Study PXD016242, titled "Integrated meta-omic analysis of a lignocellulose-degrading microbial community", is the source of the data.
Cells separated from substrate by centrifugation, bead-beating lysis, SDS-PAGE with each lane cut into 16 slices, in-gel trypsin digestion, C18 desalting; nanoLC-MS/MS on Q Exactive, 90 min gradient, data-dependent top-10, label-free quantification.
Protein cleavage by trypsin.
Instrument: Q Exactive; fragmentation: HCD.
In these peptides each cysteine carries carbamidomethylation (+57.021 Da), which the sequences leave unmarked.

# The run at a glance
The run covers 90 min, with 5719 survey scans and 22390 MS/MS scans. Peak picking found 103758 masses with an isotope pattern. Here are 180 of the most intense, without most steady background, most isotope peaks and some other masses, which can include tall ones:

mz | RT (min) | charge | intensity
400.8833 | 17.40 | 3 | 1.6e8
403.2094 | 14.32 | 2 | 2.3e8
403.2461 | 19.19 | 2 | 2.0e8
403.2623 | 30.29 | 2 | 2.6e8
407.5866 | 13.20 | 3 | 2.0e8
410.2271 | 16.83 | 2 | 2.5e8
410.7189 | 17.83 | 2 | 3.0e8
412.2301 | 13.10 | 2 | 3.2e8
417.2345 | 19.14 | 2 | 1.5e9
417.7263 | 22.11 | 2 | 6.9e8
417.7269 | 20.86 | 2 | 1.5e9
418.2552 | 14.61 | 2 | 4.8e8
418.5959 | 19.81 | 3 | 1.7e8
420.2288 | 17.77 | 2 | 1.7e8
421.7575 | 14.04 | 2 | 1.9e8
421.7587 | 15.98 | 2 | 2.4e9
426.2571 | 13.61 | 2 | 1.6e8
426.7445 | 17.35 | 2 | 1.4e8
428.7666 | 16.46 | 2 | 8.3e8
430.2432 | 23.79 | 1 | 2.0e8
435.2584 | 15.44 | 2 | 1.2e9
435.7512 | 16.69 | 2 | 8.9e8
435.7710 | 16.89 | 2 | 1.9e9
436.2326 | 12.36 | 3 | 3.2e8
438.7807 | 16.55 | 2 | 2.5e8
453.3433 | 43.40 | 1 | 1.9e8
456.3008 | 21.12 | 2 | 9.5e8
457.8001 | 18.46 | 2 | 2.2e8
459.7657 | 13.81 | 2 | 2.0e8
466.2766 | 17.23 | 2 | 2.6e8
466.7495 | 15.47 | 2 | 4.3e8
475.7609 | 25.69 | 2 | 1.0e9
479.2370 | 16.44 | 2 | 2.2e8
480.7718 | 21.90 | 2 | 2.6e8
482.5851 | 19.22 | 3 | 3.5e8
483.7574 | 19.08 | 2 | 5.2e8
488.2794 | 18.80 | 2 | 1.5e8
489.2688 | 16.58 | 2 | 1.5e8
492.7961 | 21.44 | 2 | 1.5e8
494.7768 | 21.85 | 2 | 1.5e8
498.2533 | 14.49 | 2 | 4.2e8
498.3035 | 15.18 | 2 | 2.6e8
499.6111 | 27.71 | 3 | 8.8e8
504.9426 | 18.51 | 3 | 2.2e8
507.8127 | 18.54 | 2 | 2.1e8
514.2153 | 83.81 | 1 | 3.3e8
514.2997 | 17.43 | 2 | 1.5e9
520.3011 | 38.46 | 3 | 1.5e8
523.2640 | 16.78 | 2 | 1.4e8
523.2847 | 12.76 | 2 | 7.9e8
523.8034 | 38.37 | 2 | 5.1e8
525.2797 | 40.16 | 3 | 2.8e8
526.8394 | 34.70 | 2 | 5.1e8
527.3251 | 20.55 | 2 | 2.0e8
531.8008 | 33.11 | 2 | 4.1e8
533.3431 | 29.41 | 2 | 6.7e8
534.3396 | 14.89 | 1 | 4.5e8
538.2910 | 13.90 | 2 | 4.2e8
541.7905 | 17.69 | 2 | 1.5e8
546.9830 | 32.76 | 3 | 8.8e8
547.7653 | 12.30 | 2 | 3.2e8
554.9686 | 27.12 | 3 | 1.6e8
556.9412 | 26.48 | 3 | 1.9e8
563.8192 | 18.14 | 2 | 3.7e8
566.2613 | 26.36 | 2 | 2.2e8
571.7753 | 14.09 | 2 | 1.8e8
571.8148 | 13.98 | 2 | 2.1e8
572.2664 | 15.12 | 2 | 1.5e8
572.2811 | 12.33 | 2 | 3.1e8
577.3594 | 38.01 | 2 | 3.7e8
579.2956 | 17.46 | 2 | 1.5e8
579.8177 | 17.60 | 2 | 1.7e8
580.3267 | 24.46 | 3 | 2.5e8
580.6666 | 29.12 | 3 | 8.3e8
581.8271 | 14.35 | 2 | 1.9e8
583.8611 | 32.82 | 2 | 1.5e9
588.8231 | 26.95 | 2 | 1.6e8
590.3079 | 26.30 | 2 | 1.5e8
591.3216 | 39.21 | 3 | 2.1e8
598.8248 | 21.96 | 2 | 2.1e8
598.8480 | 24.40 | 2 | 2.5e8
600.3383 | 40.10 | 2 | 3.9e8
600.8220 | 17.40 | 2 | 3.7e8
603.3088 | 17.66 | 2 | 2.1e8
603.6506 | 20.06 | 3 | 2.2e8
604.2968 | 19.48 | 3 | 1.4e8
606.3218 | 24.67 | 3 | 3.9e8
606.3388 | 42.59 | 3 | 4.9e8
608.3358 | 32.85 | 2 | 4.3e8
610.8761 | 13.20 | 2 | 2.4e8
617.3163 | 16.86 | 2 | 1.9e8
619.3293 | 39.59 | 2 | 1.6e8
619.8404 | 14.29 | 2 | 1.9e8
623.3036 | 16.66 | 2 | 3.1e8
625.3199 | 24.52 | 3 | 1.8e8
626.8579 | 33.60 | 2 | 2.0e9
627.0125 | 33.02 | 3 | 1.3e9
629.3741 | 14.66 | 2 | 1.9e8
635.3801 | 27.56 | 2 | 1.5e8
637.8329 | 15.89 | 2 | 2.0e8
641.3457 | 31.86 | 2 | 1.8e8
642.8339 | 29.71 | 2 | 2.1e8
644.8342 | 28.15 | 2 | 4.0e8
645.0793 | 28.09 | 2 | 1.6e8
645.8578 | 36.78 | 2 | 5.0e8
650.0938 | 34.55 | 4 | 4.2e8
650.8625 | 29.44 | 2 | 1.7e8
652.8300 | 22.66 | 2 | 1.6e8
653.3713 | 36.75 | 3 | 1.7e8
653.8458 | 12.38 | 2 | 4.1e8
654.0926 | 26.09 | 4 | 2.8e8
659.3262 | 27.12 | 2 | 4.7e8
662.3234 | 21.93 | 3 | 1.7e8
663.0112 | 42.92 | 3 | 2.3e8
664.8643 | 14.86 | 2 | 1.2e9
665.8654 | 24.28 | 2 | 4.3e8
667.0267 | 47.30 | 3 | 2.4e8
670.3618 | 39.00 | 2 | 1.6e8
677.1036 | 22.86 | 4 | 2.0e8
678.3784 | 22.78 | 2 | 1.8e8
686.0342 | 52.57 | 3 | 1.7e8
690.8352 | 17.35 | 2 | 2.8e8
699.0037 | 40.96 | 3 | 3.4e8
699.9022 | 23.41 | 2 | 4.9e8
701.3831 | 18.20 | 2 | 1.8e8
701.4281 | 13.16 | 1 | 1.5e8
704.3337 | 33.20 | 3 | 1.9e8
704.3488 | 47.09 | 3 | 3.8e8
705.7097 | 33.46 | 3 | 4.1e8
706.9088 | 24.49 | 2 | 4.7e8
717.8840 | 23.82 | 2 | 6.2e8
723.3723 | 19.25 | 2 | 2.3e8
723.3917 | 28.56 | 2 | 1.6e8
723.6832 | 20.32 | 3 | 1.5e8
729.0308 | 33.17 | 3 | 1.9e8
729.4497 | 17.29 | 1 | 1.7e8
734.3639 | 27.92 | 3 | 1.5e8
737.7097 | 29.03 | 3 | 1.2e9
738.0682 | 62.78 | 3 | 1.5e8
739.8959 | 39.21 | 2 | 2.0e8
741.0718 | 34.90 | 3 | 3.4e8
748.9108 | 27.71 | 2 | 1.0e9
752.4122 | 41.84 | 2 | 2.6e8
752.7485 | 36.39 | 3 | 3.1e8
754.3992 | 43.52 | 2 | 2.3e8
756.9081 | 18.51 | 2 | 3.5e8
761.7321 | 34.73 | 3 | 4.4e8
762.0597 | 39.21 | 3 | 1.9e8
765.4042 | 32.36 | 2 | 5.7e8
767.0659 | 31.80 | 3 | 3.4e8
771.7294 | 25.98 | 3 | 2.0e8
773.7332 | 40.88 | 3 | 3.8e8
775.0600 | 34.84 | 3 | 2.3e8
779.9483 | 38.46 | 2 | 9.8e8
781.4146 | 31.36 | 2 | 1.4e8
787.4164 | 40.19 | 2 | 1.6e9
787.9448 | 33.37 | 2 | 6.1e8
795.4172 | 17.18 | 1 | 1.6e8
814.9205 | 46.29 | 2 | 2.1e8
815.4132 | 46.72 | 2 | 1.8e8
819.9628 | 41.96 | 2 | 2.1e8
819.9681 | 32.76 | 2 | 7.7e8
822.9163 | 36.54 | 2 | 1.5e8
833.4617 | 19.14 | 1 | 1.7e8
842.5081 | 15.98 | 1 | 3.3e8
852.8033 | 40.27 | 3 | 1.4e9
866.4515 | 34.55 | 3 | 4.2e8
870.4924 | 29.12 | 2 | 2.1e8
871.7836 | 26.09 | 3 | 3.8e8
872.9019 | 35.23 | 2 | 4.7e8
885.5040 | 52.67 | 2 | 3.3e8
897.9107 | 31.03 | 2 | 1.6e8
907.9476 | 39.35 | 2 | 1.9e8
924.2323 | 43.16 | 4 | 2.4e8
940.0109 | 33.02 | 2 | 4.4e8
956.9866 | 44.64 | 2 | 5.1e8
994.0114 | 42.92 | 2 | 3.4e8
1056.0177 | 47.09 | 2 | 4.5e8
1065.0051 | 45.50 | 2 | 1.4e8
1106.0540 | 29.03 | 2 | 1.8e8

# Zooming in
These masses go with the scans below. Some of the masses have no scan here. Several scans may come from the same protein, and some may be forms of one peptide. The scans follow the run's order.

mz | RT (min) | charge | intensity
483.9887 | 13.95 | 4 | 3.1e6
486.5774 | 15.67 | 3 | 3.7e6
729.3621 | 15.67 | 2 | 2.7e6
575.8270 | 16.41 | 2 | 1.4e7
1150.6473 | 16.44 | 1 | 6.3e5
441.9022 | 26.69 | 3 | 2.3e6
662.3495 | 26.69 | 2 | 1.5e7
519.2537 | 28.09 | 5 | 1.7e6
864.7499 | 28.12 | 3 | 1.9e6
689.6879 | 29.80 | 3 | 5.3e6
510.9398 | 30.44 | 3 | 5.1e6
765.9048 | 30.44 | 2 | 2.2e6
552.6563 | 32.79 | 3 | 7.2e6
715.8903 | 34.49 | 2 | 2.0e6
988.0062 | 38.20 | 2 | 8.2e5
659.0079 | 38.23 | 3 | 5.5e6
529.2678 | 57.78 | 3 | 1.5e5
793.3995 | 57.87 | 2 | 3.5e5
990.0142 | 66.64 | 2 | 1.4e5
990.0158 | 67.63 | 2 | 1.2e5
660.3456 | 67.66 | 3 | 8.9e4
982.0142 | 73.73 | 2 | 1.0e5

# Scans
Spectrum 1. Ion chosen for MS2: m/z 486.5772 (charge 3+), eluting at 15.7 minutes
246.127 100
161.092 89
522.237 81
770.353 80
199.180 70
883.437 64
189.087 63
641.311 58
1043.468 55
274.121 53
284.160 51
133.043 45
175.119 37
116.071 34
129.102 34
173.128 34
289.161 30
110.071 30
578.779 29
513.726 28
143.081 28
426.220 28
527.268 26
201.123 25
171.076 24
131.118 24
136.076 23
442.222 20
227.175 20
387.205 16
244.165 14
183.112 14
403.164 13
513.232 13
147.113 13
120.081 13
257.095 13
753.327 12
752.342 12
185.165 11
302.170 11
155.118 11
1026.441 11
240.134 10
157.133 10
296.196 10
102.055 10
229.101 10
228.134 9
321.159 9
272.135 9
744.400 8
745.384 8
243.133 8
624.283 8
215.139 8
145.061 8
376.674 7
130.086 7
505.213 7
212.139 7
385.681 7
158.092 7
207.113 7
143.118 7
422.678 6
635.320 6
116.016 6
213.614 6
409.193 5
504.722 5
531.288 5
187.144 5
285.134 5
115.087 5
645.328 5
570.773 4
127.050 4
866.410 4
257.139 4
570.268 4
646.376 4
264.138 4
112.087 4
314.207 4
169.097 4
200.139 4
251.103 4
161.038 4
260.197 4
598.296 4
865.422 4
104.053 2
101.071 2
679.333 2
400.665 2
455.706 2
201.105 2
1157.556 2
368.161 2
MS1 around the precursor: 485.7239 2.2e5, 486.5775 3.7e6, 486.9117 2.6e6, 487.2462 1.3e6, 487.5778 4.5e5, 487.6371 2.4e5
Annotation: 175.119 is y1 | 289.161 is y2 | 426.220 is y3 | 213.614 is y3 2+ | 527.268 is y4 | 264.138 is y4 2+ | 641.311 is y5 | 321.159 is y5 2+ | 770.353 is y6 | 385.681 is y6 2+ | 883.437 is y7 | 442.222 is y7 2+ | 1043.468 is y8 | 522.237 is y8 2+ | 578.779 is y9 2+ | 635.320 is y10 2+ | 189.087 is b2 | 302.170 is b3 | 158.092 is y1-NH3 | 272.135 is y2-NH3 | 409.193 is y3-NH3 | 624.283 is y5-NH3 | 752.342 is y6-H2O | 753.327 is y6-NH3 | 376.674 is y6-H2O 2+ | 865.422 is y7-H2O | 866.410 is y7-NH3 | 1026.441 is y8-NH3 | 513.232 is y8-H2O 2+ | 513.726 is y8-NH3 2+ | 570.268 is y9-NH3 2+ | 171.076 is b2-H2O | 284.160 is b3-H2O | 161.092 is a2 | 173.128 is int SL-CO | 183.112 is int SL-H2O | 199.180 is int LI-CO | 201.123 is int SL | 215.139 is int LE-CO | 227.175 is int LI | 243.133 is int LE | 246.127 is int IC-CO | 274.121 is int IC | 296.196 is int SLI-H2O | 314.207 is int SLI | 387.205 is int LIC | 403.164 is int CLE | 102.055 is immonium E | 110.071 is immonium H | 112.087 is immonium R-NH3 | 133.043 is immonium C(cam) | 570.773 is y9-NH3 2+ isotope
Assignment: TSLICLENTHNR
Probability: 99%
Other candidates: none

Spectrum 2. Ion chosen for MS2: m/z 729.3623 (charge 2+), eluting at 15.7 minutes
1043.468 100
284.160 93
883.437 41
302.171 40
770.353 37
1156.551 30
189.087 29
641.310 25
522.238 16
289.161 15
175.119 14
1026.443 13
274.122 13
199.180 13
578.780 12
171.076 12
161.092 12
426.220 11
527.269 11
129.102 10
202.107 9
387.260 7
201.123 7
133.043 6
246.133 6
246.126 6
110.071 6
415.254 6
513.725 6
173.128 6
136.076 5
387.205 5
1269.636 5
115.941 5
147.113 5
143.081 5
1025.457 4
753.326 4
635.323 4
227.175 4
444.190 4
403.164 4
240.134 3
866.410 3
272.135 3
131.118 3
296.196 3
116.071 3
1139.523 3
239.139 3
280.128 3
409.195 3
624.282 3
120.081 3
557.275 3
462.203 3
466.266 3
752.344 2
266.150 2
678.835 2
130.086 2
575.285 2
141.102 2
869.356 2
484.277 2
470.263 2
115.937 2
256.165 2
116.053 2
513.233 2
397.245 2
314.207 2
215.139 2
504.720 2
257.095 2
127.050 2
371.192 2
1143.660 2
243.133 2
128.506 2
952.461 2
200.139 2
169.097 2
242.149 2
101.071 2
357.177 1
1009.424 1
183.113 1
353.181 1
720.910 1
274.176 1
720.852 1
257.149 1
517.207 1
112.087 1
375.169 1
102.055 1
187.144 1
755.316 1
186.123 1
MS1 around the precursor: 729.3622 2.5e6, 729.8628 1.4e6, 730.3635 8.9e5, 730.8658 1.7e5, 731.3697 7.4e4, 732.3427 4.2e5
The same neutral mass as scan 1, in a different charge state and at about the same time. Shared peaks include scan 1's y4, y5, y6, y7, y8, y8 2+, y9 2+ and y10 2+.
Annotation: 175.119 is y1 | 289.161 is y2 | 426.220 is y3 | 527.269 is y4 | 641.310 is y5 | 770.353 is y6 | 883.437 is y7 | 1043.468 is y8 | 522.238 is y8 2+ | 1156.551 is y9 | 578.780 is y9 2+ | 1269.636 is y10 | 635.323 is y10 2+ | 678.835 is y11 2+ | 189.087 is b2 | 302.171 is b3 | 415.254 is b4 | 575.285 is b5 | 272.135 is y2-NH3 | 409.195 is y3-NH3 | 624.282 is y5-NH3 | 752.344 is y6-H2O | 753.326 is y6-NH3 | 866.410 is y7-NH3 | 1025.457 is y8-H2O | 1026.443 is y8-NH3 | 513.233 is y8-H2O 2+ | 513.725 is y8-NH3 2+ | 1139.523 is y9-NH3 | 171.076 is b2-H2O | 284.160 is b3-H2O | 397.245 is b4-H2O | 557.275 is b5-H2O | 161.092 is a2 | 274.176 is a3 | 387.260 is a4 | 720.852 is p-NH3 2+ | 173.128 is int SL-CO | 183.113 is int SL-H2O | 199.180 is int LI-CO | 201.123 is int SL | 215.139 is int LE-CO | 227.175 is int LI | 243.133 is int LE | 246.126 is int IC-CO | 274.122 is int IC | 296.196 is int SLI-H2O | 314.207 is int SLI | 357.177 is int LEN | 387.205 is int LIC | 403.164 is int CLE | 517.207 is int CLEN | 102.055 is immonium E | 110.071 is immonium H | 112.087 is immonium R-NH3 | 133.043 is immonium C(cam)
Assignment: TSLICLENTHNR
Probability: 99%
Other candidates: none

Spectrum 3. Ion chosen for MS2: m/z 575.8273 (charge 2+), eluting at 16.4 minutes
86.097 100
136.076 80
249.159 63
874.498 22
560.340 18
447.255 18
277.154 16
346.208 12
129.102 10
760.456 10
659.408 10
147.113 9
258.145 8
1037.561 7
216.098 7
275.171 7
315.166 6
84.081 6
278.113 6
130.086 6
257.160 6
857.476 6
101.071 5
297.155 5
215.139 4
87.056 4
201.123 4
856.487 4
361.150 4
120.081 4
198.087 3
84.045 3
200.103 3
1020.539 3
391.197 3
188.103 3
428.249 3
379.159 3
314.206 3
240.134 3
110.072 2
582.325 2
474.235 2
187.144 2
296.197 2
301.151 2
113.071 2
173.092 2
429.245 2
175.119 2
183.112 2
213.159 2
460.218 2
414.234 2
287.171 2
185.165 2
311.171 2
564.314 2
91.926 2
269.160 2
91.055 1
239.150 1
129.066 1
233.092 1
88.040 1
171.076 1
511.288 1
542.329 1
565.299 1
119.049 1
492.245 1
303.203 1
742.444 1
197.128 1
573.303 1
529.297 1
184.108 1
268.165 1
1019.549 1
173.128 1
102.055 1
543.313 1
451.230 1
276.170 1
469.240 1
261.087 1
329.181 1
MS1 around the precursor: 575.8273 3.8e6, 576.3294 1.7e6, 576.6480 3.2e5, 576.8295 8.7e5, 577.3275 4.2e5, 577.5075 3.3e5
Annotation: 147.113 is y1 | 275.171 is y2 | 346.208 is y3 | 447.255 is y4 | 560.340 is y5 | 659.408 is y6 | 760.456 is y7 | 874.498 is y8 | 1037.561 is y9 | 277.154 is b2 | 391.197 is b3 | 492.245 is b4 | 129.102 is y1-H2O | 130.086 is y1-NH3 | 257.160 is y2-H2O | 258.145 is y2-NH3 | 329.181 is y3-NH3 | 429.245 is y4-H2O | 542.329 is y5-H2O | 543.313 is y5-NH3 | 742.444 is y7-H2O | 856.487 is y8-H2O | 857.476 is y8-NH3 | 1019.549 is y9-H2O | 1020.539 is y9-NH3 | 474.235 is b4-H2O | 573.303 is b5-H2O | 249.159 is a2 | 173.092 is int TA | 173.128 is int TV-CO | 183.112 is int TV-H2O | 185.165 is int VL-CO | 187.144 is int LT-CO | 188.103 is int NT-CO | 197.128 is int LT-H2O | 198.087 is int NT-H2O | 200.103 is int AQ | 201.123 is int TV | 213.159 is int VL | 215.139 is int LT | 216.098 is int NT | 278.113 is int YN | 296.197 is int TVL-H2O | 297.155 is int NTV-H2O | 301.151 is int TAQ | 314.206 is int TVL | 315.166 is int NTV | 361.150 is int YNT-H2O | 379.159 is int YNT | 414.234 is int LTAQ | 428.249 is int NTVL | 84.045 is immonium Q-NH3 | 84.081 is immonium K-NH3 | 86.097 is immonium L/I | 87.056 is immonium N | 101.071 is immonium Q | 136.076 is immonium Y
Assignment: IYNTVLTAQK
Probability: 99%
Other candidates: none

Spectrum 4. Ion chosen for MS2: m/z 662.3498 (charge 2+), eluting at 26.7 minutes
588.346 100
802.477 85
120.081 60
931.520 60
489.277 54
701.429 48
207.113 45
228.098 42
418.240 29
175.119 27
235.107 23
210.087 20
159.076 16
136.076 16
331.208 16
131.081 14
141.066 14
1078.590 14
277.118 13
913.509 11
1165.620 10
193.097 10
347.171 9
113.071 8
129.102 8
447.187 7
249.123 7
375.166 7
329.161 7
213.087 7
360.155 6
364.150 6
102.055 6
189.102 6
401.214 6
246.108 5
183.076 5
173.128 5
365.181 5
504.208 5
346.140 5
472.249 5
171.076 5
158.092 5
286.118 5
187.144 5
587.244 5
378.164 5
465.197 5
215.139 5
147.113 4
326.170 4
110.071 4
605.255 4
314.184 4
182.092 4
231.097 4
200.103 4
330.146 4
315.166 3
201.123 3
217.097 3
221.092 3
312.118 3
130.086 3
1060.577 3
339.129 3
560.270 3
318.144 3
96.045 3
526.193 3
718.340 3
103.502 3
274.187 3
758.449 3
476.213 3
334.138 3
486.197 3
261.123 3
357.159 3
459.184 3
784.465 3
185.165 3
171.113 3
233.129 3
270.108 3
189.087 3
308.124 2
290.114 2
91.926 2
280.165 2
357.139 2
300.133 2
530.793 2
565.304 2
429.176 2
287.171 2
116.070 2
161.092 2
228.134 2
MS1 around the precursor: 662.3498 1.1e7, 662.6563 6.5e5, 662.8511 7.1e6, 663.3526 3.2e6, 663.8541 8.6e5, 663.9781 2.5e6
Annotation: 175.119 is y1 | 274.187 is y2 | 331.208 is y3 | 418.240 is y4 | 489.277 is y5 | 588.346 is y6 | 701.429 is y7 | 802.477 is y8 | 931.520 is y9 | 1078.590 is y10 | 1165.620 is y11 | 159.076 is b2 | 246.108 is b3 | 158.092 is y1-NH3 | 314.184 is y3-NH3 | 401.214 is y4-NH3 | 472.249 is y5-NH3 | 784.465 is y8-H2O | 913.509 is y9-H2O | 1060.577 is y10-H2O | 530.793 is y10-H2O 2+ | 141.066 is b2-H2O | 228.098 is b3-H2O | 375.166 is b4-H2O | 504.208 is b5-H2O | 605.255 is b6-H2O | 718.340 is b7-H2O | 131.081 is a2 | 161.092 is int TS-CO | 171.076 is int TS-H2O | 171.113 is int VA | 187.144 is int TI-CO | 189.087 is int TS | 207.113 is int SF-CO | 213.087 is int ET-H2O | 215.139 is int TI | 217.097 is int SF-H2O | 231.097 is int ET | 235.107 is int SF | 249.123 is int FE-CO | 277.118 is int FE | 315.166 is int VASG | 346.140 is int SFE-H2O | 360.155 is int FET-H2O | 364.150 is int SFE | 378.164 is int FET | 465.197 is int TSFE | 102.055 is immonium E | 120.081 is immonium F
Assignment: GTSFETIVASGVR
Probability: 99%
Other candidates: none

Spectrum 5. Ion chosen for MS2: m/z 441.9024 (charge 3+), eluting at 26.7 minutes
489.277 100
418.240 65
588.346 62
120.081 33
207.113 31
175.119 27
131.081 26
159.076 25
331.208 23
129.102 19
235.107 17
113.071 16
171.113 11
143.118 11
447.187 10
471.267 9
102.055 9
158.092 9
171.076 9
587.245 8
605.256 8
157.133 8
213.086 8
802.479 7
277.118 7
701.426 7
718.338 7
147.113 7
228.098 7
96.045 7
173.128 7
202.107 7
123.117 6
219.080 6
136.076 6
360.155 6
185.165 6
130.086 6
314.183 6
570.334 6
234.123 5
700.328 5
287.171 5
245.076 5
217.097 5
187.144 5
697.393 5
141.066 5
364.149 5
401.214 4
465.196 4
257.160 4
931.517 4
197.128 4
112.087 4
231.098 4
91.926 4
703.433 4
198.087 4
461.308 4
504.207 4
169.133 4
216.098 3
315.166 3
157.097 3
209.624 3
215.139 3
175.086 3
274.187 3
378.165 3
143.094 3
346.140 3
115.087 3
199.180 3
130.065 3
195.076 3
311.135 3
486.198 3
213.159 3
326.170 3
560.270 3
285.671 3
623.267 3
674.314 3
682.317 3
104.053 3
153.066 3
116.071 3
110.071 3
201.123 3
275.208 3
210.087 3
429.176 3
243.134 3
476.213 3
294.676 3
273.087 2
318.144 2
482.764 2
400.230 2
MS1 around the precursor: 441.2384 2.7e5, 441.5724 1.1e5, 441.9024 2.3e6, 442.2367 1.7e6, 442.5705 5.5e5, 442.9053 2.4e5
Same neutral mass as scan 4, in a different charge state and at about the same time. The peaks in common include that scan's y2, y3, y4, y5, y6, y7, y8 and y9.
Annotation: 175.119 is y1 | 274.187 is y2 | 331.208 is y3 | 418.240 is y4 | 209.624 is y4 2+ | 489.277 is y5 | 588.346 is y6 | 294.676 is y6 2+ | 701.426 is y7 | 802.479 is y8 | 931.517 is y9 | 159.076 is b2 | 623.267 is b6 | 158.092 is y1-NH3 | 257.160 is y2-NH3 | 314.183 is y3-NH3 | 400.230 is y4-H2O | 401.214 is y4-NH3 | 471.267 is y5-H2O | 570.334 is y6-H2O | 285.671 is y6-H2O 2+ | 141.066 is b2-H2O | 228.098 is b3-H2O | 504.207 is b5-H2O | 605.256 is b6-H2O | 718.338 is b7-H2O | 131.081 is a2 | 129.102 is int GV-CO | 143.118 is int VA-CO | 157.097 is int GV | 171.113 is int VA | 185.165 is int IV-CO | 187.144 is int TI-CO | 197.128 is int TI-H2O | 198.087 is int ASG-H2O | 207.113 is int SF-CO | 213.086 is int ET-H2O | 213.159 is int IV | 215.139 is int TI | 216.098 is int ASG | 217.097 is int SF-H2O | 231.098 is int ET | 235.107 is int SF | 277.118 is int FE | 315.166 is int VASG | 346.140 is int SFE-H2O | 360.155 is int FET-H2O | 364.149 is int SFE | 378.165 is int FET | 465.196 is int TSFE | 102.055 is immonium E | 112.087 is immonium R-NH3 | 120.081 is immonium F
Assignment: GTSFETIVASGVR
Probability: 99%
Other candidates: none

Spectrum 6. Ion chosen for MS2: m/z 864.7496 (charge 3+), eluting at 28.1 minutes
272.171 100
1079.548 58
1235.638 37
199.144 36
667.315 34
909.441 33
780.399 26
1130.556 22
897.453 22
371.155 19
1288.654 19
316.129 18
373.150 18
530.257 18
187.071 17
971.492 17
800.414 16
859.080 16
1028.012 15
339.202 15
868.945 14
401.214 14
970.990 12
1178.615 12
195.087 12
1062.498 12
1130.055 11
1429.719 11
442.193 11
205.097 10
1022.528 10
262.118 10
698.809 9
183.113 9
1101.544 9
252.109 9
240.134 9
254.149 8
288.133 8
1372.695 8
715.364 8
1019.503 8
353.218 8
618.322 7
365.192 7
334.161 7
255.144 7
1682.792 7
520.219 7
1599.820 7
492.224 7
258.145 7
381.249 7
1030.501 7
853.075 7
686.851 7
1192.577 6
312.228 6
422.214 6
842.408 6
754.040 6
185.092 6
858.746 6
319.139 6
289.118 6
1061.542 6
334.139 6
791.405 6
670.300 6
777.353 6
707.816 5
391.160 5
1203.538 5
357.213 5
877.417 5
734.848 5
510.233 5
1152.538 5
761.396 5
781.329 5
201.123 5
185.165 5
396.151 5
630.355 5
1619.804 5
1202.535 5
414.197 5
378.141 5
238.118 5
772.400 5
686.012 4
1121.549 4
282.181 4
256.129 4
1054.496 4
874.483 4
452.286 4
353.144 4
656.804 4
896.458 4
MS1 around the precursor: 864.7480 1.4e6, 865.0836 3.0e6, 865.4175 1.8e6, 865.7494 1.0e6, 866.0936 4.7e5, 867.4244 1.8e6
Annotation: 272.171 is y2 | 401.214 is y3 | 530.257 is y4 | 667.315 is y5 | 334.161 is y5 2+ | 780.399 is y6 | 909.441 is y7 | 1022.528 is y8 | 1079.548 is y9 | 1178.615 is y10 | 1235.638 is y11 | 618.322 is y11 2+ | 1372.695 is y12 | 686.851 is y12 2+ | 1429.719 is y13 | 715.364 is y13 2+ | 1599.820 is y15 | 800.414 is y15 2+ | 868.945 is y16 2+ | 897.453 is y17 2+ | 970.990 is y18 2+ | 1028.012 is y19 2+ | 1101.544 is y20 2+ | 1130.055 is y21 2+ | 187.071 is b2 | 334.139 is b3 | 391.160 is b4 | 707.816 is b14 2+ | 842.408 is b17 2+ | 255.144 is y2-NH3 | 1061.542 is y9-H2O | 791.405 is y15-H2O 2+ | 1019.503 is y19-NH3 2+ | 1121.549 is y21-NH3 2+ | 316.129 is b3-H2O | 373.150 is b4-H2O | 520.219 is b5-H2O | 781.329 is b7-H2O | 1202.535 is b12-H2O | 670.300 is b13-H2O 2+ | 698.809 is b14-H2O 2+ | 777.353 is b16-NH3 2+ | 858.746 is p-H2O 3+ | 859.080 is p-NH3 3+ | 195.087 is int GH | 205.097 is int GF | 252.109 is int GHG | 262.118 is int FN | 319.139 is int GFN | 365.192 is int GHGL | 378.141 is int HEE-H2O | 396.151 is int HEE | 971.492 is y18 2+ isotope | 1130.556 is y21 2+ isotope | 1203.538 is b12-H2O isotope
Assignment: EGFGFNFGHGLGHGVGIEIHEEPR
Probability: 99%
Other candidates: none

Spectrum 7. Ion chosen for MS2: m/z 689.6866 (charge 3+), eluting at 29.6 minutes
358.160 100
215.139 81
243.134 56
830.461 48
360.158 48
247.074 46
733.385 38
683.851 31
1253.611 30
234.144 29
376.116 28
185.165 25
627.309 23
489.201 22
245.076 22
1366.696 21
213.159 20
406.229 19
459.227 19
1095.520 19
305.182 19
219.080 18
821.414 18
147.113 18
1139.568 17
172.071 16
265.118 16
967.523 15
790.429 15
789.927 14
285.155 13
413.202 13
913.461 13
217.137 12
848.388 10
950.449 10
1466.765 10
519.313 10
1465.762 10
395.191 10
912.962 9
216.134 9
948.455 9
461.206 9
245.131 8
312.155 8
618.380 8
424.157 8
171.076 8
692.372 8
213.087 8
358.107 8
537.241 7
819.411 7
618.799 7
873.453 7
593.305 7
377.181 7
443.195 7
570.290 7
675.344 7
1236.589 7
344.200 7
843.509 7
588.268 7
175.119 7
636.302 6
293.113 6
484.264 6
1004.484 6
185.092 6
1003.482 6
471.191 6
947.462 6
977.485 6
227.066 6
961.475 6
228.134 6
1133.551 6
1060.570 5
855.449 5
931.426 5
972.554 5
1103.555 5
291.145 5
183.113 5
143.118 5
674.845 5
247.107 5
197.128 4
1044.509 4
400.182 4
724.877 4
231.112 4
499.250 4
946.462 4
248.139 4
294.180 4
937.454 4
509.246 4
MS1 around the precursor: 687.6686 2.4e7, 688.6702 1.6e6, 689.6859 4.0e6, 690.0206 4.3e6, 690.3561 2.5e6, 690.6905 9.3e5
Annotation: 147.113 is y1 | 234.144 is y2 | 305.182 is y3 | 406.229 is y4 | 519.313 is y5 | 618.380 is y6 | 830.461 is y8 | 967.523 is y9 | 484.264 is y9 2+ | 1139.568 is y11 | 570.290 is y11 2+ | 1253.611 is y12 | 627.309 is y12 2+ | 1366.696 is y13 | 683.851 is y13 2+ | 1465.762 is y14 | 733.385 is y14 2+ | 789.927 is y15 2+ | 855.449 is y16 2+ | 912.962 is y17 2+ | 977.485 is y18 2+ | 243.134 is b2 | 358.160 is b3 | 489.201 is b4 | 216.134 is y2-H2O | 1236.589 is y12-NH3 | 618.799 is y12-NH3 2+ | 674.845 is y13-H2O 2+ | 675.344 is y13-NH3 2+ | 724.877 is y14-NH3 2+ | 471.191 is b4-H2O | 215.139 is a2 | 461.206 is a4 | 172.071 is int NG | 185.092 is int PD-CO | 185.165 is int IV-CO | 213.087 is int PD | 213.159 is int IV | 217.137 is int MI-CO | 219.080 is int DM-CO | 227.066 is int ED-H2O | 228.134 is int IN | 245.076 is int ED | 245.131 is int MI | 247.074 is int DM | 285.155 is int ING | 312.155 is int PDV | 344.200 is int MIV | 358.107 is int EDM-H2O | 360.158 is int DMI | 376.116 is int EDM | 400.182 is int INGD | 424.157 is int NGDH | 459.227 is int DMIV | 790.429 is y15 2+ isotope | 913.461 is y17 2+ isotope | 1466.765 is y14 isotope
Assignment: IEDMIVINGDHPDVLTASK
Probability: 99%
Other candidates: none

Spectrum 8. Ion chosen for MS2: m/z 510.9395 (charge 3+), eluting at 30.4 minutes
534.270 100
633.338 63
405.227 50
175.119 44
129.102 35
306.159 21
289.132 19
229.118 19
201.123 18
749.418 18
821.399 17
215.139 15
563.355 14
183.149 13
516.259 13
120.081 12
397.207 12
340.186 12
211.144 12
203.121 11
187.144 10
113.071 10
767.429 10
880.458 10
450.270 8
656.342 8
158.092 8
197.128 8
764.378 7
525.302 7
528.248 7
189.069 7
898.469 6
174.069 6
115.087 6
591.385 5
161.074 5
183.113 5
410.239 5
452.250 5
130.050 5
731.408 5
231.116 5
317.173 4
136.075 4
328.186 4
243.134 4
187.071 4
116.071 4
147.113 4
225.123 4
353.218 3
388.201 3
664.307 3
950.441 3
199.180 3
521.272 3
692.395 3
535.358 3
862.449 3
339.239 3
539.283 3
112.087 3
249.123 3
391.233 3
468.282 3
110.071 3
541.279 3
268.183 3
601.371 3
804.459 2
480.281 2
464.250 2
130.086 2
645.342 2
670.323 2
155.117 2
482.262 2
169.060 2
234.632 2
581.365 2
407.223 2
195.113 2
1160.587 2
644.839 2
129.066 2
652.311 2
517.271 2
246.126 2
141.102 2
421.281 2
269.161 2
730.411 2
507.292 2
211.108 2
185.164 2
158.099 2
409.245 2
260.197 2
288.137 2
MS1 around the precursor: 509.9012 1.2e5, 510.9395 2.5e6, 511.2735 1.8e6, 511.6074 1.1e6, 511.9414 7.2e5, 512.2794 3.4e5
Annotation: 175.119 is y1 | 306.159 is y2 | 405.227 is y3 | 534.270 is y4 | 633.338 is y5 | 317.173 is y5 2+ | 764.378 is y6 | 821.399 is y7 | 950.441 is y8 | 1160.587 is y10 | 644.839 is y11 2+ | 243.134 is b2 | 468.282 is b4 | 581.365 is b5 | 767.429 is b7 | 898.469 is b8 | 158.092 is y1-NH3 | 289.132 is y2-NH3 | 388.201 is y3-NH3 | 516.259 is y4-H2O | 225.123 is b2-H2O | 353.218 is b3-H2O | 450.270 is b4-H2O | 563.355 is b5-H2O | 692.395 is b6-H2O | 749.418 is b7-H2O | 880.458 is b8-H2O | 215.139 is a2 | 161.074 is int GM-CO | 169.060 is int EG-H2O | 183.149 is int PL-CO | 187.071 is int EG | 189.069 is int GM | 201.123 is int VE-CO | 203.121 is int MV-CO | 211.108 is int VE-H2O | 211.144 is int PL | 229.118 is int VE | 231.116 is int MV | 288.137 is int GMV | 328.186 is int VEV | 339.239 is int LKP | 340.186 is int PLE | 397.207 is int PLEG | 528.248 is int PLEGM | 112.087 is immonium R-NH3 | 645.342 is y11 2+ isotope
Assignment: ELKPLEGMVEVMR
Probability: 99%
Other candidates: none

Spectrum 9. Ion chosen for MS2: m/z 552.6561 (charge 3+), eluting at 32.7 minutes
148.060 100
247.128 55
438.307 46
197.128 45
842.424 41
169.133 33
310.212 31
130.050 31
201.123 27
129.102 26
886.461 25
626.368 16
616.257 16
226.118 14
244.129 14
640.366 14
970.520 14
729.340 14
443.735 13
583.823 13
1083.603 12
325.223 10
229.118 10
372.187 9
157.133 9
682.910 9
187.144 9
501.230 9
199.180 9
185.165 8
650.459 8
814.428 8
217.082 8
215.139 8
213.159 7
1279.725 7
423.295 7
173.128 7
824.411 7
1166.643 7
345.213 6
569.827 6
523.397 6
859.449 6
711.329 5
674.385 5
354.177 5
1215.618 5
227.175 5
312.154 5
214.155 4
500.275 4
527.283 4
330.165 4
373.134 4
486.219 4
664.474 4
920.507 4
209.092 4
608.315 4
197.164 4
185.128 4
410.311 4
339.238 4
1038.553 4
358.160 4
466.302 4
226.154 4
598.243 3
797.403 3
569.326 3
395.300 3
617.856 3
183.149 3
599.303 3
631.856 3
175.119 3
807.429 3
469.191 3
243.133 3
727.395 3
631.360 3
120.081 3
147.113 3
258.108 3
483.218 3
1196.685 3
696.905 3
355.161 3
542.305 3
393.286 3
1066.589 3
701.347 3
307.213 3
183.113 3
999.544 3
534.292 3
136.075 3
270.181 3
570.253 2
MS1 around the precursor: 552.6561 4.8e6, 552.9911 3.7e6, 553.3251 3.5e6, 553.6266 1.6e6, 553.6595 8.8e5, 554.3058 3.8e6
Annotation: no ion series assigned
Assignment: none found

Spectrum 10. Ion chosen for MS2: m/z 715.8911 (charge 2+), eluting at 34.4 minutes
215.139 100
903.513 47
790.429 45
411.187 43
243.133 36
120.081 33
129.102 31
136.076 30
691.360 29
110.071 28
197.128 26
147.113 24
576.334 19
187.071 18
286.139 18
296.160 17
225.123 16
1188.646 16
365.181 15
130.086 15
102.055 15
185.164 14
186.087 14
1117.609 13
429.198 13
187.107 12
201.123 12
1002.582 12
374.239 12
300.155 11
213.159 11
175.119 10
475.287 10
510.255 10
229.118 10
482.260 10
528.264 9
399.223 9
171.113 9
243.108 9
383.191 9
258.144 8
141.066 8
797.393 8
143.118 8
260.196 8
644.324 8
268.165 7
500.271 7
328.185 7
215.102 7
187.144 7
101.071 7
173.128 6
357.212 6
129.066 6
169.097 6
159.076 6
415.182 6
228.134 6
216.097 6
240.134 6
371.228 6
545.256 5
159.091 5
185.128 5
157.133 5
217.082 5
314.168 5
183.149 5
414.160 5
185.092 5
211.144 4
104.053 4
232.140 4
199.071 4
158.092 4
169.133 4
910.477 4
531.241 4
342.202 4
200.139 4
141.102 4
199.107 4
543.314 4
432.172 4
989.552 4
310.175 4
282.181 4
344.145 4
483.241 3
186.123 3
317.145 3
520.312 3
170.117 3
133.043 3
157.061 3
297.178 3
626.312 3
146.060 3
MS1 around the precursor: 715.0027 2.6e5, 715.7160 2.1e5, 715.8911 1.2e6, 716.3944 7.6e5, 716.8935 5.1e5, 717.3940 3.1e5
Annotation: no ion series assigned
Assignment: none found

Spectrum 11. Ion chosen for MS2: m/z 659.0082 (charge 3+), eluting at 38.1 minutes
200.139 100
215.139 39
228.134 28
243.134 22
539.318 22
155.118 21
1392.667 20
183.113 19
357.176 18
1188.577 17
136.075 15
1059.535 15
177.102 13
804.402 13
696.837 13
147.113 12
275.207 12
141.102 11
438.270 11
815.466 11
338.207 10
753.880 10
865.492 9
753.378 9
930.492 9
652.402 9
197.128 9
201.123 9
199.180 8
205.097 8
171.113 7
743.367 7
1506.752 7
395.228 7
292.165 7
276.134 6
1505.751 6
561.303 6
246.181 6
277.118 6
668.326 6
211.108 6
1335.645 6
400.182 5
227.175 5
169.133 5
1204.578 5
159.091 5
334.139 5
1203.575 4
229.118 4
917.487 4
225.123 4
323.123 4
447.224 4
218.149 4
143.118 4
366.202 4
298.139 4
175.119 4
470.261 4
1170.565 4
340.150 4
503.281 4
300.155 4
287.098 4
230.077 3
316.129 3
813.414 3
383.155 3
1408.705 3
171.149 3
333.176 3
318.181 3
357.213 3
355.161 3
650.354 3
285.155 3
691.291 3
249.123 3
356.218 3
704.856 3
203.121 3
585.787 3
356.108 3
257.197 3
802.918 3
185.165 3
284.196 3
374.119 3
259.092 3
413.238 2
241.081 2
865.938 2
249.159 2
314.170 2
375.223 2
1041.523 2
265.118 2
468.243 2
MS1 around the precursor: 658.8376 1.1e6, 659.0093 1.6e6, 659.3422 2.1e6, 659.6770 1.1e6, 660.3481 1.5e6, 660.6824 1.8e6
Annotation: 147.113 is y1 | 275.207 is y2 | 438.270 is y3 | 539.318 is y4 | 652.402 is y5 | 815.466 is y6 | 930.492 is y7 | 1059.535 is y8 | 1188.577 is y9 | 1335.645 is y10 | 668.326 is y10 2+ | 1392.667 is y11 | 696.837 is y11 2+ | 1505.751 is y12 | 753.378 is y12 2+ | 228.134 is b2 | 357.176 is b3 | 470.261 is b4 | 257.197 is y2-H2O | 1041.523 is y8-H2O | 1170.565 is y9-H2O | 585.787 is y9-H2O 2+ | 211.108 is b2-NH3 | 340.150 is b3-NH3 | 200.139 is a2 | 143.118 is int LG-CO | 171.113 is int LG | 177.102 is int GF-CO | 197.128 is int IT-H2O | 199.180 is int IL-CO | 205.097 is int GF | 215.139 is int IT | 225.123 is int IE-H2O | 227.175 is int IL | 241.081 is int EE-H2O | 243.134 is int IE | 249.123 is int FE-CO | 259.092 is int EE | 265.118 is int TY | 277.118 is int FE | 284.196 is int ILG | 292.165 is int YK | 316.129 is int GFE-H2O | 318.181 is int LGF | 334.139 is int GFE | 338.207 is int IEI-H2O | 356.108 is int EED-H2O | 356.218 is int IEI | 374.119 is int EED | 413.238 is int EILG | 447.224 is int LGFE | 136.075 is immonium Y | 753.880 is y12 2+ isotope | 1506.752 is y12 isotope
Assignment: NIEILGFEEDYITYKK
Probability: 99%
Other candidates: none

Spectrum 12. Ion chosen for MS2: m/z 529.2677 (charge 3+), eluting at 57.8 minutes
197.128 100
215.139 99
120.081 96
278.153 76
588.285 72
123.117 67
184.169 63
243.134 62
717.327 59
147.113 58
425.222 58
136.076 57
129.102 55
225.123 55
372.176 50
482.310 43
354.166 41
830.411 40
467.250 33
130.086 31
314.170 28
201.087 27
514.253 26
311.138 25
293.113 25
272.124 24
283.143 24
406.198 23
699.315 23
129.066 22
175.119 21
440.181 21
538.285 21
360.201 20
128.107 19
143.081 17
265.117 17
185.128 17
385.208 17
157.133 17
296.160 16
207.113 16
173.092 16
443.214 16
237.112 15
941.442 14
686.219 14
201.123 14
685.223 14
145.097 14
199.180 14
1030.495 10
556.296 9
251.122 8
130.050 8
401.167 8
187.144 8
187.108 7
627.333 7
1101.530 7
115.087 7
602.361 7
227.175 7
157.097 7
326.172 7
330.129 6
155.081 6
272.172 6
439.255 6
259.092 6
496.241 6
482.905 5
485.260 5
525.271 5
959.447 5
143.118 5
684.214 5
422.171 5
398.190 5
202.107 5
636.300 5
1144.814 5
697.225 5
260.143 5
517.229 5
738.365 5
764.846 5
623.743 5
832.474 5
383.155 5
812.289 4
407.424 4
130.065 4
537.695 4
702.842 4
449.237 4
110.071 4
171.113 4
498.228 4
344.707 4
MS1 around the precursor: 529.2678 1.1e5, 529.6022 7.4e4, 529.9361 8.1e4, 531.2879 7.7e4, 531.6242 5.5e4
Annotation: 147.113 is y1 | 278.153 is y2 | 425.222 is y3 | 588.285 is y4 | 717.327 is y5 | 830.411 is y6 | 959.447 is y7 | 1030.495 is y8 | 1101.530 is y9 | 243.134 is b2 | 372.176 is b3 | 485.260 is b4 | 556.296 is b5 | 627.333 is b6 | 129.102 is y1-H2O | 130.086 is y1-NH3 | 260.143 is y2-H2O | 699.315 is y5-H2O | 941.442 is y7-H2O | 225.123 is b2-H2O | 354.166 is b3-H2O | 467.250 is b4-H2O | 538.285 is b5-H2O | 738.365 is b7-H2O | 215.139 is a2 | 115.087 is int AA-CO | 143.081 is int AA | 157.133 is int IA-CO | 173.092 is int AE-CO | 185.128 is int IA | 201.087 is int AE | 265.117 is int EY-CO | 272.124 is int AAE | 283.143 is int YF-CO | 293.113 is int EY | 296.160 is int EIA-H2O | 311.138 is int YF | 314.170 is int EIA | 385.208 is int EIAA | 406.198 is int LEY | 422.171 is int EYF-H2O | 440.181 is int EYF | 443.214 is int AELE | 120.081 is immonium F | 136.076 is immonium Y
Assignment: EIEIAAELEYFMK
Probability: 98%
Other candidates: none

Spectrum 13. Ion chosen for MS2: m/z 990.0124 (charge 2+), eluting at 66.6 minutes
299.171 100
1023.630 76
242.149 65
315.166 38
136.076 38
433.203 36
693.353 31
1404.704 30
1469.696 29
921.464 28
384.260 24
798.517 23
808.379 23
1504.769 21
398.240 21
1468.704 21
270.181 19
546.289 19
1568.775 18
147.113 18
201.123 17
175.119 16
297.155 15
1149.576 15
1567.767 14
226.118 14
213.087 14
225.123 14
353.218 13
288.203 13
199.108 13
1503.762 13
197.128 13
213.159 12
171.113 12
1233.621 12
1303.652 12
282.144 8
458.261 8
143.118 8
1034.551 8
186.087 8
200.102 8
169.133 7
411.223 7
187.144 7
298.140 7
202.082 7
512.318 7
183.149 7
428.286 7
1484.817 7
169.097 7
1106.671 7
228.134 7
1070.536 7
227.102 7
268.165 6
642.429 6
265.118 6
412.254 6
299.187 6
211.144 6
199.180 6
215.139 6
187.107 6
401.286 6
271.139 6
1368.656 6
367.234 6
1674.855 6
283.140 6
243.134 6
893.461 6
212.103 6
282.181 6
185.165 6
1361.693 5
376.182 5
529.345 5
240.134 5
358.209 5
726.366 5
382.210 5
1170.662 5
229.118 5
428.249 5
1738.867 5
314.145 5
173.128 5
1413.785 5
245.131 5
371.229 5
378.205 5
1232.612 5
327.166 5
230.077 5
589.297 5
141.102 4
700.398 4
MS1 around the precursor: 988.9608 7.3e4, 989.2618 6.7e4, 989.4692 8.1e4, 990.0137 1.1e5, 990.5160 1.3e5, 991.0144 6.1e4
Annotation: 147.113 is y1 | 376.182 is y4 | 433.203 is y5 | 546.289 is y6 | 693.353 is y7 | 808.379 is y8 | 921.464 is y9 | 1034.551 is y10 | 1149.576 is y11 | 1468.704 is y14 | 1567.767 is y15 | 242.149 is b2 | 299.171 is b3 | 412.254 is b4 | 1232.612 is y12-CH4SO | 1303.652 is y13-CH4SO | 1404.704 is y14-CH4SO | 1503.762 is y15-CH4SO | 225.123 is b2-NH3 | 282.144 is b3-NH3 | 384.260 is a4 | 228.134 is int LGG | 230.077 is int GGD | 270.181 is int GIV | 371.229 is int GIVT | 398.240 is int QGIV | 1469.696 is y14 isotope | 1504.769 is y15-CH4SO isotope | 1568.775 is y15 isotope
Assignment: LQGIVTAM(ox)DILDFLGGGDK
Probability: 99%
Other candidates: none

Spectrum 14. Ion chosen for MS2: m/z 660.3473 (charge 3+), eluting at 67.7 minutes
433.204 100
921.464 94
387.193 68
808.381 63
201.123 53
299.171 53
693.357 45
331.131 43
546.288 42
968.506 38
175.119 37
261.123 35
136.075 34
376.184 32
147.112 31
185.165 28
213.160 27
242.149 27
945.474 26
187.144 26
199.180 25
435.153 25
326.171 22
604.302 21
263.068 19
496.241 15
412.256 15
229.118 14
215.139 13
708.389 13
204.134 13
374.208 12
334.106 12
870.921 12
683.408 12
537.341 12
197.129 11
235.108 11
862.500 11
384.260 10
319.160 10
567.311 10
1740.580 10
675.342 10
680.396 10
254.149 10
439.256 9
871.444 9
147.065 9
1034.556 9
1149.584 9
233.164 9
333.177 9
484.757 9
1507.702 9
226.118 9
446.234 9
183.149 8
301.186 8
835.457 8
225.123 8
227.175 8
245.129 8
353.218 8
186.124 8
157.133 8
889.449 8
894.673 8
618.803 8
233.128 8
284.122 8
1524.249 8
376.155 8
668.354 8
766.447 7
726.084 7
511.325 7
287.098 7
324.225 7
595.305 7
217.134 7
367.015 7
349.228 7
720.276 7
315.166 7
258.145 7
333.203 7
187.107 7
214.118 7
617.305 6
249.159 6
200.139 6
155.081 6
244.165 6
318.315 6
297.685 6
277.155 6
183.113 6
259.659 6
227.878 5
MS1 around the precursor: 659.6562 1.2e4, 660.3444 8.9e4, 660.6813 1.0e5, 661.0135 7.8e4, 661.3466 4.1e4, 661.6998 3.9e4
The same neutral mass as scan 13, at another charge. Recurring here: scan 13's y4, y5, y6, y7, y8, y9, y10 and y11.
Annotation: 147.112 is y1 | 319.160 is y3 | 376.184 is y4 | 433.204 is y5 | 546.288 is y6 | 693.357 is y7 | 808.381 is y8 | 921.464 is y9 | 1034.556 is y10 | 1149.584 is y11 | 242.149 is b2 | 299.171 is b3 | 412.256 is b4 | 511.325 is b5 | 683.408 is b7 | 945.474 is b9 | 675.342 is y7-H2O | 225.123 is b2-NH3 | 766.447 is b8-CH4SO | 384.260 is a4 | 287.098 is int GGGD | 334.106 is int AM(ox)D | 376.155 is int M(ox)DI | 435.153 is int TAM(ox)D
Assignment: LQGIVTAM(ox)DILDFLGGGDK
Probability: 85%
Other candidates: none

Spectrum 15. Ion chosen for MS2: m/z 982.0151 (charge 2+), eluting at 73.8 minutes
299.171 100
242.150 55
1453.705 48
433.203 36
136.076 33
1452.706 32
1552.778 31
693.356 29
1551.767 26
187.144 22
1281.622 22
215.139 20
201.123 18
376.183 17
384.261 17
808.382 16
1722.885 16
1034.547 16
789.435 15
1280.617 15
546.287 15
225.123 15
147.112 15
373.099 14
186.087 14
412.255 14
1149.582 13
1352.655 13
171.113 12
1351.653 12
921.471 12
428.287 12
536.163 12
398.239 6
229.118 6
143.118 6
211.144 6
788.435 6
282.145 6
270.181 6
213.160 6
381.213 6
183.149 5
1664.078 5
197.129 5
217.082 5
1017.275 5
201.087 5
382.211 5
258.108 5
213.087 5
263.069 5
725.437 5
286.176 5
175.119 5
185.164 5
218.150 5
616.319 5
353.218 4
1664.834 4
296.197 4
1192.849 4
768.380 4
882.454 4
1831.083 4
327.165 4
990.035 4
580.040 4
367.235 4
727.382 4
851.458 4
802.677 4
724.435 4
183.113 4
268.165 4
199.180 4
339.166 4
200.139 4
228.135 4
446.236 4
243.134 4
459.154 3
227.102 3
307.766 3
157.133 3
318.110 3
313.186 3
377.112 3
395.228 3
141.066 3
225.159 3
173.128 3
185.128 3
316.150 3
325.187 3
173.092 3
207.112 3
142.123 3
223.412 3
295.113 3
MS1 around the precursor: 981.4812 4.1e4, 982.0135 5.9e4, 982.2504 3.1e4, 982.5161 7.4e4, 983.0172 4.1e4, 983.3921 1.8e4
Relative to scan 13, this peptide measures about 15.99 Da lighter. Recurring here: that scan's y4, y5, y6, y7, y8, y9, y10 and y11. Moved by the same mass: that scan's y14 to 1452.706, y15 to 1551.767.
Annotation: 147.112 is y1 | 376.183 is y4 | 433.203 is y5 | 546.287 is y6 | 693.356 is y7 | 808.382 is y8 | 921.471 is y9 | 1034.547 is y10 | 1149.582 is y11 | 1280.617 is y12 | 1351.653 is y13 | 1452.706 is y14 | 1551.767 is y15 | 242.150 is b2 | 299.171 is b3 | 412.255 is b4 | 225.123 is b2-NH3 | 282.145 is b3-NH3 | 395.228 is b4-NH3 | 384.261 is a4 | 143.118 is int GI-CO | 171.113 is int GI | 173.092 is int TA | 173.128 is int VT-CO | 183.113 is int VT-H2O | 185.164 is int IV-CO | 186.087 is int QG | 201.123 is int VT | 213.160 is int IV | 228.135 is int LGG | 229.118 is int DI | 270.181 is int GIV | 318.110 is int AMD | 398.239 is int QGIV | 1281.622 is y12 isotope | 1352.655 is y13 isotope | 1453.705 is y14 isotope | 1552.778 is y15 isotope
Assignment: LQGIVTAMDILDFLGGGDK
Probability: 99%
Other candidates: none

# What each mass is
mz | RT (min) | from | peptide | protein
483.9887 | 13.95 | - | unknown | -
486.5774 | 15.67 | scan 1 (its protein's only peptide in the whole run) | TSLICLENTHNR | ltaA (rests on one peptide)
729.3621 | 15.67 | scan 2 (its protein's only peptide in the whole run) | TSLICLENTHNR | ltaA (rests on one peptide)
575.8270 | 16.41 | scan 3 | IYNTVLTAQK | Peptidase M24 (A3DDQ4)
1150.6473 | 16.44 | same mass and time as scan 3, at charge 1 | IYNTVLTAQK | Peptidase M24 (A3DDQ4)
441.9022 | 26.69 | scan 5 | GTSFETIVASGVR | Peptidase M24 (A3DDQ4)
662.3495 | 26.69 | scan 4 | GTSFETIVASGVR | Peptidase M24 (A3DDQ4)
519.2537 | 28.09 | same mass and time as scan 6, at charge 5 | EGFGFNFGHGLGHGVGIEIHEEPR | Peptidase M24 (A3DDQ4)
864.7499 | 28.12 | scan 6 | EGFGFNFGHGLGHGVGIEIHEEPR | Peptidase M24 (A3DDQ4)
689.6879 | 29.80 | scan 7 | IEDMIVINGDHPDVLTASK | Peptidase M24 (A3DDQ4)
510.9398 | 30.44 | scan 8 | ELKPLEGMVEVMR | Peptidase M24 (A3DDQ4)
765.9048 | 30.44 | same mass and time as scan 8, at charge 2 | ELKPLEGMVEVMR | Peptidase M24 (A3DDQ4)
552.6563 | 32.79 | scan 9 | unknown | -
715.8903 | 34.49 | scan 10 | unknown | -
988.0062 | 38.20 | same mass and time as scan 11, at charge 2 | NIEILGFEEDYITYKK | Peptidase M24 (A3DDQ4)
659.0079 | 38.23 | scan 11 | NIEILGFEEDYITYKK | Peptidase M24 (A3DDQ4)
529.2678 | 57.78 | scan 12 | EIEIAAELEYFMK | Peptidase M24 (A3DDQ4)
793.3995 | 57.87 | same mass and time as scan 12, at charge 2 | EIEIAAELEYFMK | Peptidase M24 (A3DDQ4)
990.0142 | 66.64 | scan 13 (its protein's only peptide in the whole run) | LQGIVTAM(ox)DILDFLGGGDK | CBS domain-containing protein (A0A842YLD5) (rests on one peptide)
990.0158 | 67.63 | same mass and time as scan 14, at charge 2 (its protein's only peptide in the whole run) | LQGIVTAM(ox)DILDFLGGGDK | CBS domain-containing protein (A0A842YLD5) (rests on one peptide)
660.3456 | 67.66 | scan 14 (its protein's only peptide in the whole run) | LQGIVTAM(ox)DILDFLGGGDK | CBS domain-containing protein (A0A842YLD5) (rests on one peptide)
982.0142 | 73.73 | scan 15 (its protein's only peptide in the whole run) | LQGIVTAMDILDFLGGGDK | CBS domain-containing protein (A0A842YLD5) (rests on one peptide)

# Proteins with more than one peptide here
- Scans 3, 4, 5, 6, 7, 8, 11 and 12: 7 peptides of Peptidase M24 (Cthe_0848, A3DDQ4, Acetivibrio thermocellus). These scans cover residues 92-107, 119-131, 166-178, 184-196, 246-255, 281-304 and 335-353 of its 359 residues.